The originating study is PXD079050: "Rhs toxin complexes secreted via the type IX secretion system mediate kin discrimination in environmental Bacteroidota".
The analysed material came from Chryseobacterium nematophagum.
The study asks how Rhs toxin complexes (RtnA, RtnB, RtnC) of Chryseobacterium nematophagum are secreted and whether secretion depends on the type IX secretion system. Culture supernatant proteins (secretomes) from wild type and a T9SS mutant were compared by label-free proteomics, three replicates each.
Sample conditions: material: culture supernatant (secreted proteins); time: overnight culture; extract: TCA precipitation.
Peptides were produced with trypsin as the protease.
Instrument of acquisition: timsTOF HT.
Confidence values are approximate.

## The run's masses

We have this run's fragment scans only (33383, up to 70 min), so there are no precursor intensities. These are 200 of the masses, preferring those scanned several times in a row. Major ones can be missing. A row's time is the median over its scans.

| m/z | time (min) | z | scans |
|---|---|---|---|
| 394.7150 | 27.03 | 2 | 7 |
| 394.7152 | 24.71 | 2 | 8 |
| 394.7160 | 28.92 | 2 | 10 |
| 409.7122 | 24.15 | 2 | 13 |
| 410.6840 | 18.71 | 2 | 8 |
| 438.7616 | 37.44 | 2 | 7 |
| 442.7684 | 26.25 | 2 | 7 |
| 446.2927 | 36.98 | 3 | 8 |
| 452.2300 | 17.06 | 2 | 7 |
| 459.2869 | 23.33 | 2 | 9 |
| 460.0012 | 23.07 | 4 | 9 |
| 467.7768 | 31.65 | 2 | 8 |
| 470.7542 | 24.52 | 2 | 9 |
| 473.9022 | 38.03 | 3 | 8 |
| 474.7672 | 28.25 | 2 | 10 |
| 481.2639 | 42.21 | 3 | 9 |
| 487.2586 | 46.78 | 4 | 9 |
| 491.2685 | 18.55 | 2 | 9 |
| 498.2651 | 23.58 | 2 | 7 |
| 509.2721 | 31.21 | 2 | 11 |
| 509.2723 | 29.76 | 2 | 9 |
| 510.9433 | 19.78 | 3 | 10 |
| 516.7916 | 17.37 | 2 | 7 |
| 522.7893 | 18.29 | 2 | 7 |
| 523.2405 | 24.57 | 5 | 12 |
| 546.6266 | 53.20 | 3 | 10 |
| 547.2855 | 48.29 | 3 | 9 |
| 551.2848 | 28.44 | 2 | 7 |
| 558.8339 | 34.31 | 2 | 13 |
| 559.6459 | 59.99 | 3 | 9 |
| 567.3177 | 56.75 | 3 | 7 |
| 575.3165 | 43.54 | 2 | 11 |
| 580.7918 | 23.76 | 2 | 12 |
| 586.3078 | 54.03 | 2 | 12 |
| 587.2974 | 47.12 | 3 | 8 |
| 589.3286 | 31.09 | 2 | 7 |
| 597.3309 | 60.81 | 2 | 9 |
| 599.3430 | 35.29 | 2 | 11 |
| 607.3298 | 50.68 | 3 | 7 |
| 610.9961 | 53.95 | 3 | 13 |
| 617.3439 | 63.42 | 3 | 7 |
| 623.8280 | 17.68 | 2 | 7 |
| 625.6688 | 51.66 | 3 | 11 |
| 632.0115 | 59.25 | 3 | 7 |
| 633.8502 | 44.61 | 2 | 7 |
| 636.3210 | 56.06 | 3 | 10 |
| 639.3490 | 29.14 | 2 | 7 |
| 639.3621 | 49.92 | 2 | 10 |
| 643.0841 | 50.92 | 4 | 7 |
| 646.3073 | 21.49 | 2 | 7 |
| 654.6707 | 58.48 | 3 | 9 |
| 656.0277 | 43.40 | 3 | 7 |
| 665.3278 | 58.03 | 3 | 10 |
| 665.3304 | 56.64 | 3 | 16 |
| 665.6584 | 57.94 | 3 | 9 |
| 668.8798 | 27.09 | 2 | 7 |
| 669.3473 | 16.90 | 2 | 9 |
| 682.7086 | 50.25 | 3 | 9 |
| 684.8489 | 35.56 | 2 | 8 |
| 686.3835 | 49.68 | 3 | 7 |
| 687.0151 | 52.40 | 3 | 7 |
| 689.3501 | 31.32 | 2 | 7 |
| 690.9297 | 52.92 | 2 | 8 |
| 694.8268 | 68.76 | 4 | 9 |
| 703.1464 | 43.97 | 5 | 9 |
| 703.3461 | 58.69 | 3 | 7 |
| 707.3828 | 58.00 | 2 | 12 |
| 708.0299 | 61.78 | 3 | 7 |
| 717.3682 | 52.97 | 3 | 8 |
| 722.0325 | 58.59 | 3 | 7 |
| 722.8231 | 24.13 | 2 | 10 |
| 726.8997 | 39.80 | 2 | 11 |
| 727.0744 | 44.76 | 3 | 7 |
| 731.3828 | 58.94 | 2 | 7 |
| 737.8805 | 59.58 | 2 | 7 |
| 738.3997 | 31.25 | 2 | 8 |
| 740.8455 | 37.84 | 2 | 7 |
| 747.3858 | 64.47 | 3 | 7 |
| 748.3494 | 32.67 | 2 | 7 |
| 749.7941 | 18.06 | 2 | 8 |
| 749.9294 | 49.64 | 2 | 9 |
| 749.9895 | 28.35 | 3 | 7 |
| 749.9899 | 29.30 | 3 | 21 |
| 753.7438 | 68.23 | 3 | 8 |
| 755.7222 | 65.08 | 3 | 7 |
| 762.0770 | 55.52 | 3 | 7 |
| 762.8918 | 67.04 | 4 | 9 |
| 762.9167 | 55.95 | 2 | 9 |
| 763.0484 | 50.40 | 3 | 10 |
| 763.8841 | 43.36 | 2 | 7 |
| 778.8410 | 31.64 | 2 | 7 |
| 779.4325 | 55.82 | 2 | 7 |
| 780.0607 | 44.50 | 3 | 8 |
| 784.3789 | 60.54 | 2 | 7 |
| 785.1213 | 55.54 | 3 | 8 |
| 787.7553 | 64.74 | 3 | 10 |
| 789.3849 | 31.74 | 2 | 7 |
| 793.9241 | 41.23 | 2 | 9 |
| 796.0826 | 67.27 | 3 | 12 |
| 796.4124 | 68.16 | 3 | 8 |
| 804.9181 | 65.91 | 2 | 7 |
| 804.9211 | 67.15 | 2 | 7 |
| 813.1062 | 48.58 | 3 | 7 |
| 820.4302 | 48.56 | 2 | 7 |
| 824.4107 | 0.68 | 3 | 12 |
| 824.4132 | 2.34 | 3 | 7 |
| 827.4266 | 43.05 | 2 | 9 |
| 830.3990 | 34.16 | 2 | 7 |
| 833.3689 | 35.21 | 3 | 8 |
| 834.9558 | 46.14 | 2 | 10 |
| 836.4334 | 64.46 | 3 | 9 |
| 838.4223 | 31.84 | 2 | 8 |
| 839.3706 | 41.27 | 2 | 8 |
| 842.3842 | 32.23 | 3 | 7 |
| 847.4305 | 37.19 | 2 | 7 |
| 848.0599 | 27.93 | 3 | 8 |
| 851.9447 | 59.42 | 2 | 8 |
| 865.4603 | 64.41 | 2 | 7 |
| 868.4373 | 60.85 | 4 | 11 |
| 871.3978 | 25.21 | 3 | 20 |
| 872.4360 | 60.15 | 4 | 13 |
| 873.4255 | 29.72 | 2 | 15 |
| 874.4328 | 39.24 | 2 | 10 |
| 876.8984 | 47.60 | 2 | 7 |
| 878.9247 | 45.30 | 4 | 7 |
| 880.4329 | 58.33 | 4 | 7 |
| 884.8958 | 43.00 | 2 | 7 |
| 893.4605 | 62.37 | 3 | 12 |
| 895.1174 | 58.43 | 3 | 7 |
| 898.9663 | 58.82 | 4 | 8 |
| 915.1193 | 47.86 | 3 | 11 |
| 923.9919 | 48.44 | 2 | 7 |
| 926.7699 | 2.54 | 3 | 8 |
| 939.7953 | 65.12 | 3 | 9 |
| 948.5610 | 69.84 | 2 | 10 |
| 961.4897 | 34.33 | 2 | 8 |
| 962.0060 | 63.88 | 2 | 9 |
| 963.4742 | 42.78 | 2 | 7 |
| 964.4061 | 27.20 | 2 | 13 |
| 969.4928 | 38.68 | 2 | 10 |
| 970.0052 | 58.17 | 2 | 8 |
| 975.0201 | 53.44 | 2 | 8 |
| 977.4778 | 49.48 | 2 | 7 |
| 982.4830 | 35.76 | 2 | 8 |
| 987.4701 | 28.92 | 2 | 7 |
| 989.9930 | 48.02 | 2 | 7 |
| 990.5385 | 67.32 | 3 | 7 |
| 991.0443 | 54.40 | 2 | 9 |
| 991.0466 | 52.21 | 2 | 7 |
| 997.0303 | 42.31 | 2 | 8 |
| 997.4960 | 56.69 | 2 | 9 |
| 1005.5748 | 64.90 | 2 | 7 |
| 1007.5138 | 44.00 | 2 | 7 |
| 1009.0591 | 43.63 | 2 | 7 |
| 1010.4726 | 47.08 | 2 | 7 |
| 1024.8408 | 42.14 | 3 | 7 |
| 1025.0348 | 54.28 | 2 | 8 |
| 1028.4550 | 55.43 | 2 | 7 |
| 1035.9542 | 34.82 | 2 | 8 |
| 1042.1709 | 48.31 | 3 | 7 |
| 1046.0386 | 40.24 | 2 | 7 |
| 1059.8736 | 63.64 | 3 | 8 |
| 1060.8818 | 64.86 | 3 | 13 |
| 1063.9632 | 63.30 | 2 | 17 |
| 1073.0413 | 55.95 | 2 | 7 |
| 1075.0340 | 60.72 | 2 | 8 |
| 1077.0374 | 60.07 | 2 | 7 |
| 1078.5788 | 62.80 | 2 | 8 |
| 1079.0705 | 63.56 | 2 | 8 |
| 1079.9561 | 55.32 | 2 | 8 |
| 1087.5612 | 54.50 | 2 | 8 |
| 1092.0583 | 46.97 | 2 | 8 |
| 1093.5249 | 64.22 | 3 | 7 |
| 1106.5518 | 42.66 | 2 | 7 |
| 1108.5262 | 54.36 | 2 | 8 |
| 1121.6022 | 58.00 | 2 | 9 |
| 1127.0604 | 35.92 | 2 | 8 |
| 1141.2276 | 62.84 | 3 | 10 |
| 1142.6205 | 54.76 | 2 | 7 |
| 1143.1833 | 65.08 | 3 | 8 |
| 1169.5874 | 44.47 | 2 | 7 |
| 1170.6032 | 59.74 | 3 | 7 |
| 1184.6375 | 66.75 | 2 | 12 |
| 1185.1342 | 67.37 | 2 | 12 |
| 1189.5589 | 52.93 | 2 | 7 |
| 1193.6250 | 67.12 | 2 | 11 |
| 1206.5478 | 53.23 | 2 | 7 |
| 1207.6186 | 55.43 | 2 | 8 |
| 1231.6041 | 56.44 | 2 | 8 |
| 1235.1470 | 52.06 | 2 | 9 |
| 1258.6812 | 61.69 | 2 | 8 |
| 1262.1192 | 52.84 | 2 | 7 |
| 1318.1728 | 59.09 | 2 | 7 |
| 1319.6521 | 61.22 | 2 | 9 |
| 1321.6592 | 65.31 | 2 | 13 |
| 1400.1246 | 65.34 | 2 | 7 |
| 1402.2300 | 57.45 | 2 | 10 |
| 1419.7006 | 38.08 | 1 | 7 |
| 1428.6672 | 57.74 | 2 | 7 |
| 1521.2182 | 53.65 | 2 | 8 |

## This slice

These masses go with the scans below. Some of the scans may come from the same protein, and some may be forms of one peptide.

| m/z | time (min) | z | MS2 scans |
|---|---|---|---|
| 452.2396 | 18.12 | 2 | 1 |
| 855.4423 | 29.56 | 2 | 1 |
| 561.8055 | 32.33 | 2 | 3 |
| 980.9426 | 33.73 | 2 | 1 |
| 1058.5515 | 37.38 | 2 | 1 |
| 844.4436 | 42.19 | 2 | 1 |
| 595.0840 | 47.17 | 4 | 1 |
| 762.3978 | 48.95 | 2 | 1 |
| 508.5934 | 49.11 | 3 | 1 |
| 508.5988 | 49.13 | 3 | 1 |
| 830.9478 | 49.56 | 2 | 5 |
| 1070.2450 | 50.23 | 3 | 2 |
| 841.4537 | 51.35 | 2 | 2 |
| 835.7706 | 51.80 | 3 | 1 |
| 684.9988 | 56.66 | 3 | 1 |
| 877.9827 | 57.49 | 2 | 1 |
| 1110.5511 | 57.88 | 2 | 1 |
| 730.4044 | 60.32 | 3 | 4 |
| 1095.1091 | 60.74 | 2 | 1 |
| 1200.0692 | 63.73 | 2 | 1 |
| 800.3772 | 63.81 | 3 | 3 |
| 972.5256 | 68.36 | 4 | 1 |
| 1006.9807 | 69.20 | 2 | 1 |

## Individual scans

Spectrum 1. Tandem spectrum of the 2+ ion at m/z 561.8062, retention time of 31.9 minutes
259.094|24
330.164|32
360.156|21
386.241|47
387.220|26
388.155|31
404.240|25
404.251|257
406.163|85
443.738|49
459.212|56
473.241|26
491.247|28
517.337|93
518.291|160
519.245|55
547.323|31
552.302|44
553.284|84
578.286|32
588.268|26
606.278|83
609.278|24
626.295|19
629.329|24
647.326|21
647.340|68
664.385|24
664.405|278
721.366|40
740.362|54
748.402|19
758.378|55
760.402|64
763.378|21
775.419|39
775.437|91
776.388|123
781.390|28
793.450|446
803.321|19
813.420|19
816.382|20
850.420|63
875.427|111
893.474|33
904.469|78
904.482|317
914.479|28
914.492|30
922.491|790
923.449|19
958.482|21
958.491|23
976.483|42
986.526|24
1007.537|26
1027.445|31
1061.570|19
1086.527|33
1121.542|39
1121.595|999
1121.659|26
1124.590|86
Fragment annotation: int(EE) 259.094, b3 330.164, y3-H2O 386.241, y3-NH3 387.220, int(EEF-H2O) 388.155, y3 404.251, int(EEF) 406.163, b4 459.212, y4 517.337, y8++ 518.291, int(LEEF) 519.245, a5 578.286, b5-H2O 588.268, b5 606.278, y5 664.405, y6-H2O 775.437, y6 793.450, y7-H2O 904.482, y7 922.491, b8-H2O 958.491
Assignment: SLEEFIKEK
How sure: very strong

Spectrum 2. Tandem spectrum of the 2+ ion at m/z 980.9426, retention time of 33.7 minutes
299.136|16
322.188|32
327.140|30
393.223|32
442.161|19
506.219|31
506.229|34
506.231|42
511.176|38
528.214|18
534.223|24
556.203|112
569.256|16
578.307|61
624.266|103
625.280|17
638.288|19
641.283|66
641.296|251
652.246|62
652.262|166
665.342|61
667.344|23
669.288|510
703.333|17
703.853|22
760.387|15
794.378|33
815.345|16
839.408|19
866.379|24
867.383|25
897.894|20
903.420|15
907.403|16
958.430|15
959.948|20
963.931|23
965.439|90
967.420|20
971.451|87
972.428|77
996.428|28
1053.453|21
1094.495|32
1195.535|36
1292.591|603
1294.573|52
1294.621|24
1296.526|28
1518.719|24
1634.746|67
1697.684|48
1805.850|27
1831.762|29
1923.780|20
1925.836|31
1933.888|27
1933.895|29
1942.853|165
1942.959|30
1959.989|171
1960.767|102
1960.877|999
Fragment annotation: a2 299.136, y2 322.188, b2 327.140, y3 393.223, b3 442.161, int(YDNL) 506.229, b4 556.203, y5 578.307, y12-NH3++ 638.288, a5 641.296, b5-NH3 652.262, y6 665.342, b5 669.288, y13++ 703.333, y7 794.378, b7 867.383, y9 965.439, prec-NH3++ 972.428, b8 996.428, b9 1053.453, y10 1094.495, y11 1195.535, y12 1292.591, b11 1296.526, y15 1634.746, prec 1960.877
Assignment: YYDNLPTEGNESGQAFR
How sure: very strong

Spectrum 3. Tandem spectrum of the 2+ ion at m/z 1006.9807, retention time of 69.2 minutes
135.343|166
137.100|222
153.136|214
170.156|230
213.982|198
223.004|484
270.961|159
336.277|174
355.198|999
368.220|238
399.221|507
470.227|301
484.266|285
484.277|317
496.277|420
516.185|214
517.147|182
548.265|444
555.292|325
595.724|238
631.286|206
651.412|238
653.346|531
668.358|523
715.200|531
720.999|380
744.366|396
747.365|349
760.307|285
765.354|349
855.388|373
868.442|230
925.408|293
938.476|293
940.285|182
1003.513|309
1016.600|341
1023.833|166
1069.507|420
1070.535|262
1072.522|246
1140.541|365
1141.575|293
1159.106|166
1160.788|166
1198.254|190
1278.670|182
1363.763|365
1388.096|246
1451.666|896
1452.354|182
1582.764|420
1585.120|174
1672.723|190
Fragment annotation: y5 653.346, b7 744.366, b8-H2O 855.388, y8 938.476, y9 1069.507, y10 1140.541, y13-H2O 1451.666, y14 1582.764
Assignment: GLEMLAEEAMADVSFMLR
How sure: strong

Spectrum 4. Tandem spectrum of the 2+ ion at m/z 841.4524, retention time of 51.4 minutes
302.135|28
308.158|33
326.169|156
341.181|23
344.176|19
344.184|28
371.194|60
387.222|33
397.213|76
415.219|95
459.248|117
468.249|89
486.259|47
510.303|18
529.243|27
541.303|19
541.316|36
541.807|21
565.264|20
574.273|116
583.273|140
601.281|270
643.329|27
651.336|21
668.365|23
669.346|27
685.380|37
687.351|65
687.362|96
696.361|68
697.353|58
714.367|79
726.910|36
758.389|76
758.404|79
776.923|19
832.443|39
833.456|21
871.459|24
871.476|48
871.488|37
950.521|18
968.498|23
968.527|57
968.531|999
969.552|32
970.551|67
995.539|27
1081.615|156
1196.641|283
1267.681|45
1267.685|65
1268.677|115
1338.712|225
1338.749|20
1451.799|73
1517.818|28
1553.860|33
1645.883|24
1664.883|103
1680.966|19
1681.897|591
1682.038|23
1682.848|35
Fragment annotation: b3-H2O 326.169, b3 344.184, int(LAAD) 371.194, a4 387.222, b4-H2O 397.213, b4 415.219, y3 459.248, b5-H2O 468.249, b5 486.259, y9++ 541.316, y4 574.273, b6-H2O 583.273, b6 601.281, y5-H2O 669.346, y5 687.362, b7-H2O 696.361, b7 714.367, y6 758.389, y14++ 776.923, prec-H2O++ 832.443, y7 871.476, y8-H2O 950.521, y8 968.531, b10 995.539, y9 1081.615, y10 1196.641, y11 1267.681, y12 1338.712, y13 1451.799, prec 1681.897
Assignment: ETLAADLPLAIDHFR
How sure: very strong

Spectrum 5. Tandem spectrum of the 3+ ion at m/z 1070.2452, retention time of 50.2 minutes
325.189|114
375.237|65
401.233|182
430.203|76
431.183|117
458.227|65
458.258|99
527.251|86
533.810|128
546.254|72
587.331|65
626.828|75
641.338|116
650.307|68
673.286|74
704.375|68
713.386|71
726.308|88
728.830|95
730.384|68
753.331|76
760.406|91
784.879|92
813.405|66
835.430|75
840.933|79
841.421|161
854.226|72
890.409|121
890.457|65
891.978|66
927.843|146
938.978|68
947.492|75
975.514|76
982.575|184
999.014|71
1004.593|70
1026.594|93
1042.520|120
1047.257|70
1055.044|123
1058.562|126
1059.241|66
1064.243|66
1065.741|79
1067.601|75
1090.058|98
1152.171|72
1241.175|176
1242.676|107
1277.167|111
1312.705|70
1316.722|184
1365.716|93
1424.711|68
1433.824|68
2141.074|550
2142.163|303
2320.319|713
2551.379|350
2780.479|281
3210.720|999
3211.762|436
Fragment annotation: b16++ 840.933, b17++ 890.457, b19++ 975.514, prec-H2O+++ 1064.243, y13-NH3 1242.676, y14 1316.722, y23 2320.319, y25 2551.379, y28 2780.479
Assignment: ISDLGTAAC[Carbamidomethyl]PPYHLALVIGGTSAEANLAAVKK
How sure: weak

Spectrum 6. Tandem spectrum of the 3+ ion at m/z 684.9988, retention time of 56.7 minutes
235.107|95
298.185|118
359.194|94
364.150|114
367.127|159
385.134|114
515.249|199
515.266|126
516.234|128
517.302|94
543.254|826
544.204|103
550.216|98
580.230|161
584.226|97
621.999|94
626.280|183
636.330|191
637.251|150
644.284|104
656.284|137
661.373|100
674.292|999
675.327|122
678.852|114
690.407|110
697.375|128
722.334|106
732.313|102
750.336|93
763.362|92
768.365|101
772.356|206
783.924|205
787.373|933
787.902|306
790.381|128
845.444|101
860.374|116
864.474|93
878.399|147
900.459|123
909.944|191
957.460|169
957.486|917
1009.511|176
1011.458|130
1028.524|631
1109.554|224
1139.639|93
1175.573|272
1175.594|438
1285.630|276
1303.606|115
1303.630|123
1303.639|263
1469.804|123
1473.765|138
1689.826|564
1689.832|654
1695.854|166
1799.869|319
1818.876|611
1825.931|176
Fragment annotation: b2 235.107, b3 364.150, y5 543.254, b5 580.230, b6 637.251, y6-H2O 656.284, y6 674.292, a7 722.334, b7-H2O 732.313, b7 750.336, y7 787.373, y15++ 787.902, b8-H2O 860.374, b8 878.399, y8 900.459, y17++ 909.944, y9 957.486, y10 1028.524, y11 1175.594, y12-H2O 1285.630, y12 1303.639, y14 1473.765, y16 1689.826, y17 1818.876
Assignment: SFEDTGLQFAGLIMGDHSK
How sure: very strong

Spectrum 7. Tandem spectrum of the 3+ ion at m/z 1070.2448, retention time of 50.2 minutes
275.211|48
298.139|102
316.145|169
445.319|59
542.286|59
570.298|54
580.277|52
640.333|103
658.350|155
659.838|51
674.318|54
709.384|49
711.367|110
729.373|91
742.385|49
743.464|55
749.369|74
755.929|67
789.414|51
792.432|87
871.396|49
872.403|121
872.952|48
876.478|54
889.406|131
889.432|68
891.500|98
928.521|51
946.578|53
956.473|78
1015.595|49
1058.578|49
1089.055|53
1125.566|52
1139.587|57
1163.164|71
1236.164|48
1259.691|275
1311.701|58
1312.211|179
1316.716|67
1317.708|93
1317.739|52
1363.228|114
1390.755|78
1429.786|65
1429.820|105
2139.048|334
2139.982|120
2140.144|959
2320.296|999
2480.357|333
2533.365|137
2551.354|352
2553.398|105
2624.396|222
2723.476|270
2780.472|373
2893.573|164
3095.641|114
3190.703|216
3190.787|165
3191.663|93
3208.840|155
Fragment annotation: y2 275.211, b3-H2O 298.139, b3 316.145, y4 445.319, b7-H2O 640.333, b7 658.350, b8-H2O 711.367, b8 729.373, y7 743.464, y16-H2O++ 755.929, b9-H2O 871.396, b9 889.406, b22-H2O++ 1089.055, y13 1259.691, y26++ 1311.701, y14 1316.716, y14 isotope 1317.708, y28++ 1390.755, y15 1429.786, y23 2320.296, y24 2480.357, y25-H2O 2533.365, y25 2551.354, y27 2723.476, y28 2780.472, y29 2893.573, y31 3095.641
Assignment: ISDLGTAAC[Carbamidomethyl]PPYHLALVIGGTSAEANLAAVKK
How sure: strong

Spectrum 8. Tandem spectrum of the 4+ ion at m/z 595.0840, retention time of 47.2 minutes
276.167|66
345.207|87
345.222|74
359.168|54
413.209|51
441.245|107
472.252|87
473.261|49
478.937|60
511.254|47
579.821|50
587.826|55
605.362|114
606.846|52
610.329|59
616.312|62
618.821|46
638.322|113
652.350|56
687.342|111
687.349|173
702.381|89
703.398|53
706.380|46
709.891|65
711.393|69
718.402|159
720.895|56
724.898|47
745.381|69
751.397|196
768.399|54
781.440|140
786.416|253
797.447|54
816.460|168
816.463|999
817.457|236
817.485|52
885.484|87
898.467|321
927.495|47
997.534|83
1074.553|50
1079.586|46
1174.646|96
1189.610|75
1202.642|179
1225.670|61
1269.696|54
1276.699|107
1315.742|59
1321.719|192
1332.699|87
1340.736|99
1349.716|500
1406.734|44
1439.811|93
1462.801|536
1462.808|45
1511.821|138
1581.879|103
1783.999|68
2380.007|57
Fragment annotation: b2 276.167, y3 345.207, int(PNF) 359.168, int(PNFL) 472.252, y10-NH3++ 579.821, y5 605.362, y6-NH3 702.381, b6 745.381, b13++ 781.440, y7 816.460, a10 1174.646, b10 1202.642, a11 1321.719, b11-NH3 1332.699, b11 1349.716, b12 1462.801
Assignment: FKKPEDKESLFLVPNFLPTK
How sure: strong

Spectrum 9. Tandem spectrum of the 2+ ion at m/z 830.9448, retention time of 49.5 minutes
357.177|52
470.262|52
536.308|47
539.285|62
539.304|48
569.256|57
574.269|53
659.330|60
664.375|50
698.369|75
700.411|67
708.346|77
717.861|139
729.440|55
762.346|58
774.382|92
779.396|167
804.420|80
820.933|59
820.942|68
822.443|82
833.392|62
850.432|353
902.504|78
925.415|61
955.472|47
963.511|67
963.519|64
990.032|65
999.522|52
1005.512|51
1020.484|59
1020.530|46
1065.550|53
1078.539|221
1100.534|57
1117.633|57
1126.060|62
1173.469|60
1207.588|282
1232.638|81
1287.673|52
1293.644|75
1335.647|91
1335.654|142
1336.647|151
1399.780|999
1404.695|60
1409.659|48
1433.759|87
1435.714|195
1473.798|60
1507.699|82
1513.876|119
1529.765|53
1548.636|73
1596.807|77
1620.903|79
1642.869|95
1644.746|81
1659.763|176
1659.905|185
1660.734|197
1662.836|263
Fragment annotation: int(VQE) 357.177, int(LVQE) 470.262, y4 536.308, b6 698.369, y12++ 717.861, y6 779.396, y7 850.432, y8 963.511, y9 1078.539, y10 1207.588, y11 1335.647
Assignment: LLVQEDIADQFIEK
How sure: very strong

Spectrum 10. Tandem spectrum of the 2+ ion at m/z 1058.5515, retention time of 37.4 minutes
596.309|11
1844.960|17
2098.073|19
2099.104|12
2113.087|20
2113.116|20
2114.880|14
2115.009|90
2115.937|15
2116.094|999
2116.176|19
Fragment annotation: b6 596.309, prec 2116.094
Assignment: VGNPLDKTVMMGAQASQIQK
How sure: weak

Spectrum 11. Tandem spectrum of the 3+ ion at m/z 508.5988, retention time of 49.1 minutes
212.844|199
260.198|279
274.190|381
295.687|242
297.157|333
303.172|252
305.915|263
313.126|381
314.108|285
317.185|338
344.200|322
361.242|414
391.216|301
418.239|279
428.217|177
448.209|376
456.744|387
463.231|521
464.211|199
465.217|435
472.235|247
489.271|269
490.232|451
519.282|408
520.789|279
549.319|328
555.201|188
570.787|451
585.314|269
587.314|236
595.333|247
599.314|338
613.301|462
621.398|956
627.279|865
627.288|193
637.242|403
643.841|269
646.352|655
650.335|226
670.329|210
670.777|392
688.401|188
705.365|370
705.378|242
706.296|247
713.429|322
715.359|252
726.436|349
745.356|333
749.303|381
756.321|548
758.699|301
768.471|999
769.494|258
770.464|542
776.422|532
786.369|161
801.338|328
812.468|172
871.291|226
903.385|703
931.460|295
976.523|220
Fragment annotation: y3 361.242, b4 464.211, y5 621.398, b5 627.279, b6 756.321, y6 768.471, b7 903.385
Assignment: KGDYYEFLFLTK
How sure: strong

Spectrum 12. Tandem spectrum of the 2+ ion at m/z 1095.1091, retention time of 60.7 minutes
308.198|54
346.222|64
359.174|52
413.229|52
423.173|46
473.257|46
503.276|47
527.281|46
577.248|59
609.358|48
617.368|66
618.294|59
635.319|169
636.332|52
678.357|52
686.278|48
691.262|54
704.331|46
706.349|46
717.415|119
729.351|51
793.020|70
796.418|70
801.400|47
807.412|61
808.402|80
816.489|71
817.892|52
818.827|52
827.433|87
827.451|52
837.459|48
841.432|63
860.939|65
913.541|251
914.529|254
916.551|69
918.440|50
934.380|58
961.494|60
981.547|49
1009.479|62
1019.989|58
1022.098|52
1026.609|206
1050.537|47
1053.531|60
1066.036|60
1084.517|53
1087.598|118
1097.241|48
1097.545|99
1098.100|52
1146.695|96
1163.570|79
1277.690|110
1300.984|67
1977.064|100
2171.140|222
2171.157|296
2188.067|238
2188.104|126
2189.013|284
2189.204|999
Fragment annotation: y5 503.276, b5-NH3 618.294, b5 635.319, b6 706.349, y7 717.415, b7 807.412, y8 816.489, y9 913.541, b8-H2O 918.440, y10 1026.609, b10 1163.570, y18 1977.064
Assignment: LVMQYATENIIPVTLELGGK
How sure: strong

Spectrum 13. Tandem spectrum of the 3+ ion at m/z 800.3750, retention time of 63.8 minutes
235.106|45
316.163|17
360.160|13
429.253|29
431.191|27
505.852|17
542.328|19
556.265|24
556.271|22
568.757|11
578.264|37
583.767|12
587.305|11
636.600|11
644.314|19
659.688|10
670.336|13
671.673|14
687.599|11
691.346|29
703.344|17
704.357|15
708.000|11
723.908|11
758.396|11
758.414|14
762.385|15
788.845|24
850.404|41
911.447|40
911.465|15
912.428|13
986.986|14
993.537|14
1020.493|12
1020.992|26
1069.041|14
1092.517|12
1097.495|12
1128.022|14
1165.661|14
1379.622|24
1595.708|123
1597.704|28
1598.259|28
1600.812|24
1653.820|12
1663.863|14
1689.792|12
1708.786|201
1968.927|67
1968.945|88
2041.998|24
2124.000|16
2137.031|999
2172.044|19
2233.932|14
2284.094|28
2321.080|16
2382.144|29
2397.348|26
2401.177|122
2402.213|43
Fragment annotation: a2 235.106, b3 360.160, int(PAFI) 429.253, b4 431.191, y5 556.271, y10++ 568.757, b5 578.264, b6 691.346, y6 703.344, y7 850.404, y16++ 911.447, b9 1020.493, y12 1379.622, y14 1595.708, y15 1708.786, y17 1968.927, y19 2137.031, y20 2284.094
Assignment: DFPAFIITDDKGNDFFADLTH
How sure: very strong

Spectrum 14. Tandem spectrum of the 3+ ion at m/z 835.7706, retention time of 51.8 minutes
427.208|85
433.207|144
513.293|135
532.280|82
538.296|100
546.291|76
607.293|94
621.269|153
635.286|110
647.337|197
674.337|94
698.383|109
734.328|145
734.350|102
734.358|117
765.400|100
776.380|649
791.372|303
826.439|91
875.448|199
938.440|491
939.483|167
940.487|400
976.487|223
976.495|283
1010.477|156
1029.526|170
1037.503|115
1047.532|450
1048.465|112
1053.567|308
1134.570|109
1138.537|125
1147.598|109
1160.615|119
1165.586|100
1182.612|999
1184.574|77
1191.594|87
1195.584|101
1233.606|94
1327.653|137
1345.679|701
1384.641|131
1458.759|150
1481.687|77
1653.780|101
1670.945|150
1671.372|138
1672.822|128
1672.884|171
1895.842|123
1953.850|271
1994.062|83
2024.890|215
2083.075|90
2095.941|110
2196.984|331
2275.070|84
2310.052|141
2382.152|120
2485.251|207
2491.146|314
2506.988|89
Fragment annotation: y4 433.207, y5 546.291, y6 647.337, b6 698.383, b13++ 765.400, y7 776.380, b7 826.439, y8 875.448, b8 940.487, y9 976.495, y10-H2O 1029.526, y10 1047.532, b9 1053.567, y11 1160.615, b10-NH3 1165.586, b10 1182.612, b11-H2O 1327.653, b11 1345.679, b12 1458.759
Assignment: IADRIEQNLEYLATVETIDNGK
How sure: very strong
Probably co-isolated: MLENFVFGIC[Carbamidomethyl]NAEK [z=2] - y5 621.269, b5 635.286, y6 734.350, b6 734.358, y7 791.372, b8 938.440, y9 1037.503, y10 1184.574

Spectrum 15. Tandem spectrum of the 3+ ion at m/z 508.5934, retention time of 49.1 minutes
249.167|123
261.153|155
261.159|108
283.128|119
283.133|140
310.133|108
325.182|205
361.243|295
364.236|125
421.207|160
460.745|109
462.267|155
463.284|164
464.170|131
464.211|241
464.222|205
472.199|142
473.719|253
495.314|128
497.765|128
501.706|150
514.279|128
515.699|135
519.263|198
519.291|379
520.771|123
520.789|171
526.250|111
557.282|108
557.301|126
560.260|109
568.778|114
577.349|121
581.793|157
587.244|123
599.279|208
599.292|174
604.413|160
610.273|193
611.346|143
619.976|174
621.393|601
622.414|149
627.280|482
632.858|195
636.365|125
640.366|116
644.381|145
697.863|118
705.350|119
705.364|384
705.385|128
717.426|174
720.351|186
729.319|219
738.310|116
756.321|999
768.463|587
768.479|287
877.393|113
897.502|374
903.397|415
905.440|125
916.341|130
Same precursor as scan 11 and at about the same time. The peaks in common include that scan's b4, b5, b6, b7, y3, y5 and y6.
Fragment annotation: y3 361.243, b4 464.211, a5 599.279, y5 621.393, b5 627.280, b6-H2O 738.310, b6 756.321, y6 768.463, y7 897.502, b7 903.397
Assignment: KGDYYEFLFLTK
How sure: strong

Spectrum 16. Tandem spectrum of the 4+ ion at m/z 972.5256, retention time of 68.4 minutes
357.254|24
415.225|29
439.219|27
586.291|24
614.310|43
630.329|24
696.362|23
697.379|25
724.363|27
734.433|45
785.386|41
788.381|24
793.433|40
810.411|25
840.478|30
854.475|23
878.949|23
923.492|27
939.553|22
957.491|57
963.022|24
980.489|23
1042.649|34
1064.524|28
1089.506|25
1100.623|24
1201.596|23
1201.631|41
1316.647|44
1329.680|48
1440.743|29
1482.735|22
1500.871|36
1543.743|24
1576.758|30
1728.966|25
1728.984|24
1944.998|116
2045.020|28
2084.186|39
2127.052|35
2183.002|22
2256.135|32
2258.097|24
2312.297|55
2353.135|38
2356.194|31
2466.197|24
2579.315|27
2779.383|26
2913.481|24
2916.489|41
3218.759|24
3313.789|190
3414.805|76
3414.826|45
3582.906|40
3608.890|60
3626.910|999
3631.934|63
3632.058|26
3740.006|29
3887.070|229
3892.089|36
Fragment annotation: y3 357.254, y13 1500.871, y15 1728.966, y18 2084.186, y20 2312.297, y29 3313.789, y30 3414.826, y32-H2O 3608.890, y32 3626.910, y33 3740.006, prec 3887.070
Assignment: FLPDTPPHLEEAVEIDLNKPMPEILAELSKYPIK
How sure: strong

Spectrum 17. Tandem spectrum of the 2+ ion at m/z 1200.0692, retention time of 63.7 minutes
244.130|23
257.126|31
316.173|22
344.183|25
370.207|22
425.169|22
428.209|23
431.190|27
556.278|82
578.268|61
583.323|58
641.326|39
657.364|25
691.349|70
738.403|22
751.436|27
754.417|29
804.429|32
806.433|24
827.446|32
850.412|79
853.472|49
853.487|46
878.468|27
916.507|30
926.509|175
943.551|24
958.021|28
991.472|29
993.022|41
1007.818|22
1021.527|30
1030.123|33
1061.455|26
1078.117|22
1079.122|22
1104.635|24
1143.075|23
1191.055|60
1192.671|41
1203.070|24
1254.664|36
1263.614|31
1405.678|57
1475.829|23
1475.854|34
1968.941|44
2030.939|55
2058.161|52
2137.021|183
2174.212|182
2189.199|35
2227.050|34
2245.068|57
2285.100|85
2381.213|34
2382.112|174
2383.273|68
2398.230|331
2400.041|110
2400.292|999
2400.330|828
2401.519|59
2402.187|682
The same neutral mass as scan 13, at another charge and at about the same time. Recurring here: scan 13's b4, b5, b6, y5, y7, y17 and y19.
Fragment annotation: y2 257.126, y3 370.207, b4 431.190, y5 556.278, b5 578.268, b6 691.349, b7 804.429, y7 850.412, y9-H2O 1061.455, prec-H2O++ 1191.055, b11 1263.614, y17 1968.941, y19 2137.021, b20-NH3 2227.050
Assignment: DFPAFIITDDKGNDFFADLTH
How sure: strong

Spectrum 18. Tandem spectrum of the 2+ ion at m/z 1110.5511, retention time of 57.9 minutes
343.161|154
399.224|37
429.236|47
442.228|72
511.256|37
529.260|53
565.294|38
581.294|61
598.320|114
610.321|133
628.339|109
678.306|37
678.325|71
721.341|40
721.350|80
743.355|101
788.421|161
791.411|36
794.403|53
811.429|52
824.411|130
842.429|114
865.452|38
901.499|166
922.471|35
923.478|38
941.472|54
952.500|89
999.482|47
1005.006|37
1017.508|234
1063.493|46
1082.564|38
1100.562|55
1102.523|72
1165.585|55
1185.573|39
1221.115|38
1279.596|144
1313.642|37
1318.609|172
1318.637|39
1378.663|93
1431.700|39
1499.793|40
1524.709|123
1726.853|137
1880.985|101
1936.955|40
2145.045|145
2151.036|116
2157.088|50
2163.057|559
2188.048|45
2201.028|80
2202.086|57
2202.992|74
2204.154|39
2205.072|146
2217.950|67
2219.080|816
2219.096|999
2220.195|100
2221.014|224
Fragment annotation: b3 343.161, b4 442.228, b5-H2O 511.256, b5 529.260, b6-H2O 610.321, b6 628.339, y6 678.325, b7 743.355, y7 791.411, b8-H2O 824.411, b8 842.429, b9-H2O 923.478, y9-H2O 999.482, y9 1017.508, b11-H2O 1185.573, y11 1279.596, y12 1378.663
Assignment: DNIVSVDVVDFPELGM[Oxidation]EAVR
How sure: very strong

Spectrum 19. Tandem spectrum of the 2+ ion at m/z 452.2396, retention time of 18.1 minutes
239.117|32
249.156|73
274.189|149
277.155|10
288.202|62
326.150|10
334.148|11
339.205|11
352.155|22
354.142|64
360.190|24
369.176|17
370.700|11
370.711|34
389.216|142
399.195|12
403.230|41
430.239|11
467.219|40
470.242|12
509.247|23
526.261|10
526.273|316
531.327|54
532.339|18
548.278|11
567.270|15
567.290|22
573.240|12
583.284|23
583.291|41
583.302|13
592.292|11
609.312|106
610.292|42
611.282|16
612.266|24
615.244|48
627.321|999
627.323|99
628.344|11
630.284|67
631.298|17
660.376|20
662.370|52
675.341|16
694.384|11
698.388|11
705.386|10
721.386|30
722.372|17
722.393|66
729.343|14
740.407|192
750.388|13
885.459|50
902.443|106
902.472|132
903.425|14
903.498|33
Fragment annotation: int(TH) 239.117, a2 249.156, y2 274.189, b2 277.155, int(THD) 354.142, b3-H2O 360.190, y6++ 370.711, y3 389.216, y4-NH3 509.247, y4 526.273, y5-H2O 609.312, y5-NH3 610.292, y5 627.321, b5 630.284, y6-H2O 722.393, y6 740.407
Assignment: YLTHDVR
How sure: very strong

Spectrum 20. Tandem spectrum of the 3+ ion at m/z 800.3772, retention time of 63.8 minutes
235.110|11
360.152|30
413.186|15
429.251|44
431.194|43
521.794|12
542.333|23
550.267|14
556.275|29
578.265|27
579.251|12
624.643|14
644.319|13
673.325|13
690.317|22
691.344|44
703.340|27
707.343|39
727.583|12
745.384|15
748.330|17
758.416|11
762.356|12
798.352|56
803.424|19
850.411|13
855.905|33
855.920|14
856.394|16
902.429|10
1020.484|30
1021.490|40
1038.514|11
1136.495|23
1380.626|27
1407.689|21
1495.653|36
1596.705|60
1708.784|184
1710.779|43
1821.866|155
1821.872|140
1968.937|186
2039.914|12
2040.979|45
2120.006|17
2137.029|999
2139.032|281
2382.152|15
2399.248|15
Same precursor as scan 13 and at about the same time. The peaks in common include that scan's b5, b6, y5, y6, y7, y15, y17 and y19.
Fragment annotation: a2 235.110, b3 360.152, b4-H2O 413.186, int(PAFI) 429.251, b4 431.194, int(PAFII) 542.333, a5 550.267, y5 556.275, b5 578.265, b6-H2O 673.325, y12++ 690.317, b6 691.344, y6 703.340, y14++ 798.352, y7 850.411, y16-H2O++ 902.429, y10 1136.495, y15 1708.784, y16 1821.866, y17 1968.937, y19-NH3 2120.006, y19 2137.029
Assignment: DFPAFIITDDKGNDFFADLTH
How sure: very strong

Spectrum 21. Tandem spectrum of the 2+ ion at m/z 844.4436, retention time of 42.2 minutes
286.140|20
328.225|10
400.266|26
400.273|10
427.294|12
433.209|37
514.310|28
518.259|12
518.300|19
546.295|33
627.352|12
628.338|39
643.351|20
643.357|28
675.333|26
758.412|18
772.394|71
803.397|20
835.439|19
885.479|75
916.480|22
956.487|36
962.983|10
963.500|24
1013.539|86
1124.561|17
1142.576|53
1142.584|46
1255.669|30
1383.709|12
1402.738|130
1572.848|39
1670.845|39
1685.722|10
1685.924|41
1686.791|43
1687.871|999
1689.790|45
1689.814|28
Fragment annotation: b3 286.140, y3 400.266, b4 433.209, y4 514.310, int(FLEQ) 518.259, a5 518.300, b5 546.295, y10++ 628.338, y5 643.351, b6 675.333, y12++ 758.412, y6 772.394, b7 803.397, prec-H2O++ 835.439, y7 885.479, b8 916.480, y8 1013.539, y9-H2O 1124.561, y9 1142.576, y10 1255.669, y11 1402.738, y13 1572.848, prec 1687.871
Assignment: DGIFLEQLEENPKR
How sure: very strong

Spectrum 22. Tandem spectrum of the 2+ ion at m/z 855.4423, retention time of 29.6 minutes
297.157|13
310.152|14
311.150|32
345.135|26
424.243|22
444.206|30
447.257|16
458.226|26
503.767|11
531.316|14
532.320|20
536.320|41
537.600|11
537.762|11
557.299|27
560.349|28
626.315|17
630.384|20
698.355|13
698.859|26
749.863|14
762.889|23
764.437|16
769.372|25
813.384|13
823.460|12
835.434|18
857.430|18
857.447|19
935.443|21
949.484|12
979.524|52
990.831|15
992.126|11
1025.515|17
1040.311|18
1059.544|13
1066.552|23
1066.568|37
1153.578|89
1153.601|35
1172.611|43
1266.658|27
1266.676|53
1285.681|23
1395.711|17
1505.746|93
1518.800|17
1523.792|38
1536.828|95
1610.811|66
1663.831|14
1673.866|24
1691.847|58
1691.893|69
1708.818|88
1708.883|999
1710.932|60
Fragment annotation: b3-H2O 297.157, b4 444.206, y4 447.257, int(SQEL) 458.226, b5 557.299, y5 560.349, b6-H2O 626.315, y13++ 698.355, y7 764.437, y9 979.524, y10 1066.552, y11 1153.578, y12 1266.676, y13 1395.711, y14-H2O 1505.746, y14 1523.792, y15 1610.811
Assignment: VSQELSSTNGFLGDKK
How sure: very strong
Probably co-isolated: TAHIINNANEVSLSPK [z=2] - b3 310.152, y5 531.316, b5 536.320, y6 630.384, b9 949.484, y12 1285.681

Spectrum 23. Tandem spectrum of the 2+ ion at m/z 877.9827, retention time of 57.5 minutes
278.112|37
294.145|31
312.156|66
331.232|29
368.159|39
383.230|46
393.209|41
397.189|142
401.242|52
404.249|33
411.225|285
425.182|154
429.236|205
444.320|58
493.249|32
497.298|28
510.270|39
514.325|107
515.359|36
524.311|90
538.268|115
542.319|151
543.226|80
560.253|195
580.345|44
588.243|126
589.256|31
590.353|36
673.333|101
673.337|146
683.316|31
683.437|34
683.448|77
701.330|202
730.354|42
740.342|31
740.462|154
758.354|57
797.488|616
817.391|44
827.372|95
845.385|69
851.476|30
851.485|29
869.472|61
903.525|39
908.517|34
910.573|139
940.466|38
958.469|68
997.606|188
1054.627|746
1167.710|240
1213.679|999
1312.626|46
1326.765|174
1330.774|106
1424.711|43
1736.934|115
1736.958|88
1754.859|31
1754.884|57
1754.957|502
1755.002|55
Fragment annotation: b3 278.112, y3 331.232, int(GFY) 368.159, a4 397.189, b4 425.182, y4 444.320, y5 515.359, a5 560.253, b5 588.243, a6 673.337, b6-H2O 683.316, y7 683.448, b6 701.330, a7 730.354, b7-H2O 740.342, y8 740.462, b7 758.354, y9 797.488, a8 817.391, b8-H2O 827.372, b8 845.385, prec-NH3++ 869.472, y10 910.573, b9-H2O 940.466, b9 958.469, y11 997.606, y12 1054.627, y13 1167.710, y14 1330.774, b15 1424.711, prec 1754.957
Assignment: YGGFYLGSIGGPAAILAK
How sure: very strong
Probably co-isolated: ELSVIPNVIEASVISGK [z=2] - y4 404.249, b4 429.236, b5 542.319, y6 590.353, y12 1213.679, y13 1326.765

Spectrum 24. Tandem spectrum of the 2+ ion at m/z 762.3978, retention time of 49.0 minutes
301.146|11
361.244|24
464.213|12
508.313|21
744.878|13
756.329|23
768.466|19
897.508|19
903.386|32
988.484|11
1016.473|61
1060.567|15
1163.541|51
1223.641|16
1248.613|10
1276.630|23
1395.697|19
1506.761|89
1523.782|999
Same neutral mass as scan 11, in a different charge state and at about the same time. Recurring here: scan 11's b4, b6, b7, y3 and y6.
Fragment annotation: b3 301.146, y3 361.244, b4 464.213, y4 508.313, b6 756.329, y6 768.466, y7 897.508, b7 903.386, a8 988.484, b8 1016.473, y8 1060.567, b9 1163.541, y9 1223.641, b10 1276.630, y11 1395.697, prec 1523.782
Assignment: KGDYYEFLFLTK
How sure: very strong

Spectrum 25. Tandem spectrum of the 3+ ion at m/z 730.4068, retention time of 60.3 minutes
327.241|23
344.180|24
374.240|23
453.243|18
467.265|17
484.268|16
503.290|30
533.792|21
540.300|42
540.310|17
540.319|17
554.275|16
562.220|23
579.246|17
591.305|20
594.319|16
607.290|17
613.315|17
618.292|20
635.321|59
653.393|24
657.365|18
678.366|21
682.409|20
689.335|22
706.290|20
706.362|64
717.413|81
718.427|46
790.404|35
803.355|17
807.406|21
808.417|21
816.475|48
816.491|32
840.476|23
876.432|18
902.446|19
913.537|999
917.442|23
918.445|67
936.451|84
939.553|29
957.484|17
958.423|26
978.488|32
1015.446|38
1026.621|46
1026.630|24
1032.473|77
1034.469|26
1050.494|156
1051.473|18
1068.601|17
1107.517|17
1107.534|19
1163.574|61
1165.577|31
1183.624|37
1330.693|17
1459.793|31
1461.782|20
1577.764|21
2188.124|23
Same neutral mass as scan 12, in a different charge state and at about the same time. Recurring here: scan 12's b5, b6, b7, b10, y7, y8, y9 and y10.
Fragment annotation: int(TLE) 344.180, y4 374.240, int(PVTLE) 540.300, b5-NH3 618.292, b5 635.321, a6 678.366, b6-NH3 689.335, b6 706.362, y7 717.413, b7 807.406, y8 816.475, y9 913.537, b8-H2O 918.445, b8 936.451, y10 1026.621, b9-H2O 1032.473, b9 1050.494, b10 1163.574
Assignment: LVMQYATENIIPVTLELGGK
How sure: very strong

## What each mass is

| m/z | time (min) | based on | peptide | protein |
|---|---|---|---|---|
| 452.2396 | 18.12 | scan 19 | YLTHDVR | Fumarate hydratase class I (A0A3M7LCY8) |
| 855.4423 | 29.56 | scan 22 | VSQELSSTNGFLGDKK | Glucose-1-phosphate thymidylyltransferase (A0A3M7L9R3) |
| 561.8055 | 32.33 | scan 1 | SLEEFIKEK | Fumarate hydratase class I (A0A3M7LCY8) |
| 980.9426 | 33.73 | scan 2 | YYDNLPTEGNESGQAFR | Fumarate hydratase class I (A0A3M7LCY8) |
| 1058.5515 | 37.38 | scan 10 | VGNPLDKTVMMGAQASQIQK (uncertain) | Aldehyde dehydrogenase (A0A3M7L9J8), if the peptide is right |
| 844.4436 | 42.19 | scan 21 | DGIFLEQLEENPKR | Fumarate hydratase class I (A0A3M7LCY8) |
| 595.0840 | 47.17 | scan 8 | FKKPEDKESLFLVPNFLPTK | Glucose-1-phosphate thymidylyltransferase (A0A3M7L9R3) |
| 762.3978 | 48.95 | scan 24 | KGDYYEFLFLTK | Fumarate hydratase class I (A0A3M7LCY8) |
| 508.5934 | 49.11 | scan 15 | KGDYYEFLFLTK | Fumarate hydratase class I (A0A3M7LCY8) |
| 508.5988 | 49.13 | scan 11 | KGDYYEFLFLTK | Fumarate hydratase class I (A0A3M7LCY8) |
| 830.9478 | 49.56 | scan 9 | LLVQEDIADQFIEK | Aldehyde dehydrogenase (A0A3M7L9J8) |
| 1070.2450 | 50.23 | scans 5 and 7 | ISDLGTAAC[Carbamidomethyl]PPYHLALVIGGTSAEANLAAVKK | Fumarate hydratase class I (A0A3M7LCY8) |
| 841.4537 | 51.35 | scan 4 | ETLAADLPLAIDHFR | Aldehyde dehydrogenase (A0A3M7L9J8) |
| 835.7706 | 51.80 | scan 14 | IADRIEQNLEYLATVETIDNGK | Aldehyde dehydrogenase (A0A3M7L9J8) |
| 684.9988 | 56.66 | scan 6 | SFEDTGLQFAGLIMGDHSK | Glucose-1-phosphate thymidylyltransferase (A0A3M7L9R3) |
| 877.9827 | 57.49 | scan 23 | YGGFYLGSIGGPAAILAK | Fumarate hydratase class I (A0A3M7LCY8) |
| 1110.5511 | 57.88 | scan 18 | DNIVSVDVVDFPELGM[Oxidation]EAVR | Fumarate hydratase class I (A0A3M7LCY8) |
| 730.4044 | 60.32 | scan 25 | LVMQYATENIIPVTLELGGK | Aldehyde dehydrogenase (A0A3M7L9J8) |
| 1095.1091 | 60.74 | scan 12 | LVMQYATENIIPVTLELGGK | Aldehyde dehydrogenase (A0A3M7L9J8) |
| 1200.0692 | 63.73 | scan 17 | DFPAFIITDDKGNDFFADLTH | Fumarate hydratase class I (A0A3M7LCY8) |
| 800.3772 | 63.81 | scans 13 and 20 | DFPAFIITDDKGNDFFADLTH | Fumarate hydratase class I (A0A3M7LCY8) |
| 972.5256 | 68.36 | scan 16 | FLPDTPPHLEEAVEIDLNKPMPEILAELSKYPIK | Fumarate hydratase class I (A0A3M7LCY8) |
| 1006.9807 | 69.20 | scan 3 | GLEMLAEEAMADVSFMLR | Fumarate hydratase class I (A0A3M7LCY8) |

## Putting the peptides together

- Scans 1, 2, 3, 7, 11, 13, 15, 16, 17, 18, 19, 20, 21, 23 and 24: 11 peptides of Fumarate hydratase class I (D1632_01245, A0A3M7LCY8). These scans cover residues 43-60, 171-182, 204-244, 249-265, 290-296, 328-375, 472-509 and 515-535 of its 535 residues. Scan 5 may belong here too.
- Scans 4, 9, 12, 14 and 25: 4 peptides of Aldehyde dehydrogenase (D1632_07415, A0A3M7L9J8). These scans cover residues 90-111, 115-129, 250-269 and 310-323 of its 509 residues. Scan 10 may belong here too.
- Scans 6, 8 and 22: 3 peptides of Glucose-1-phosphate thymidylyltransferase (D1632_18035, A0A3M7L9R3). These scans cover residues 58-77, 152-167 and 290-308 of its 386 residues.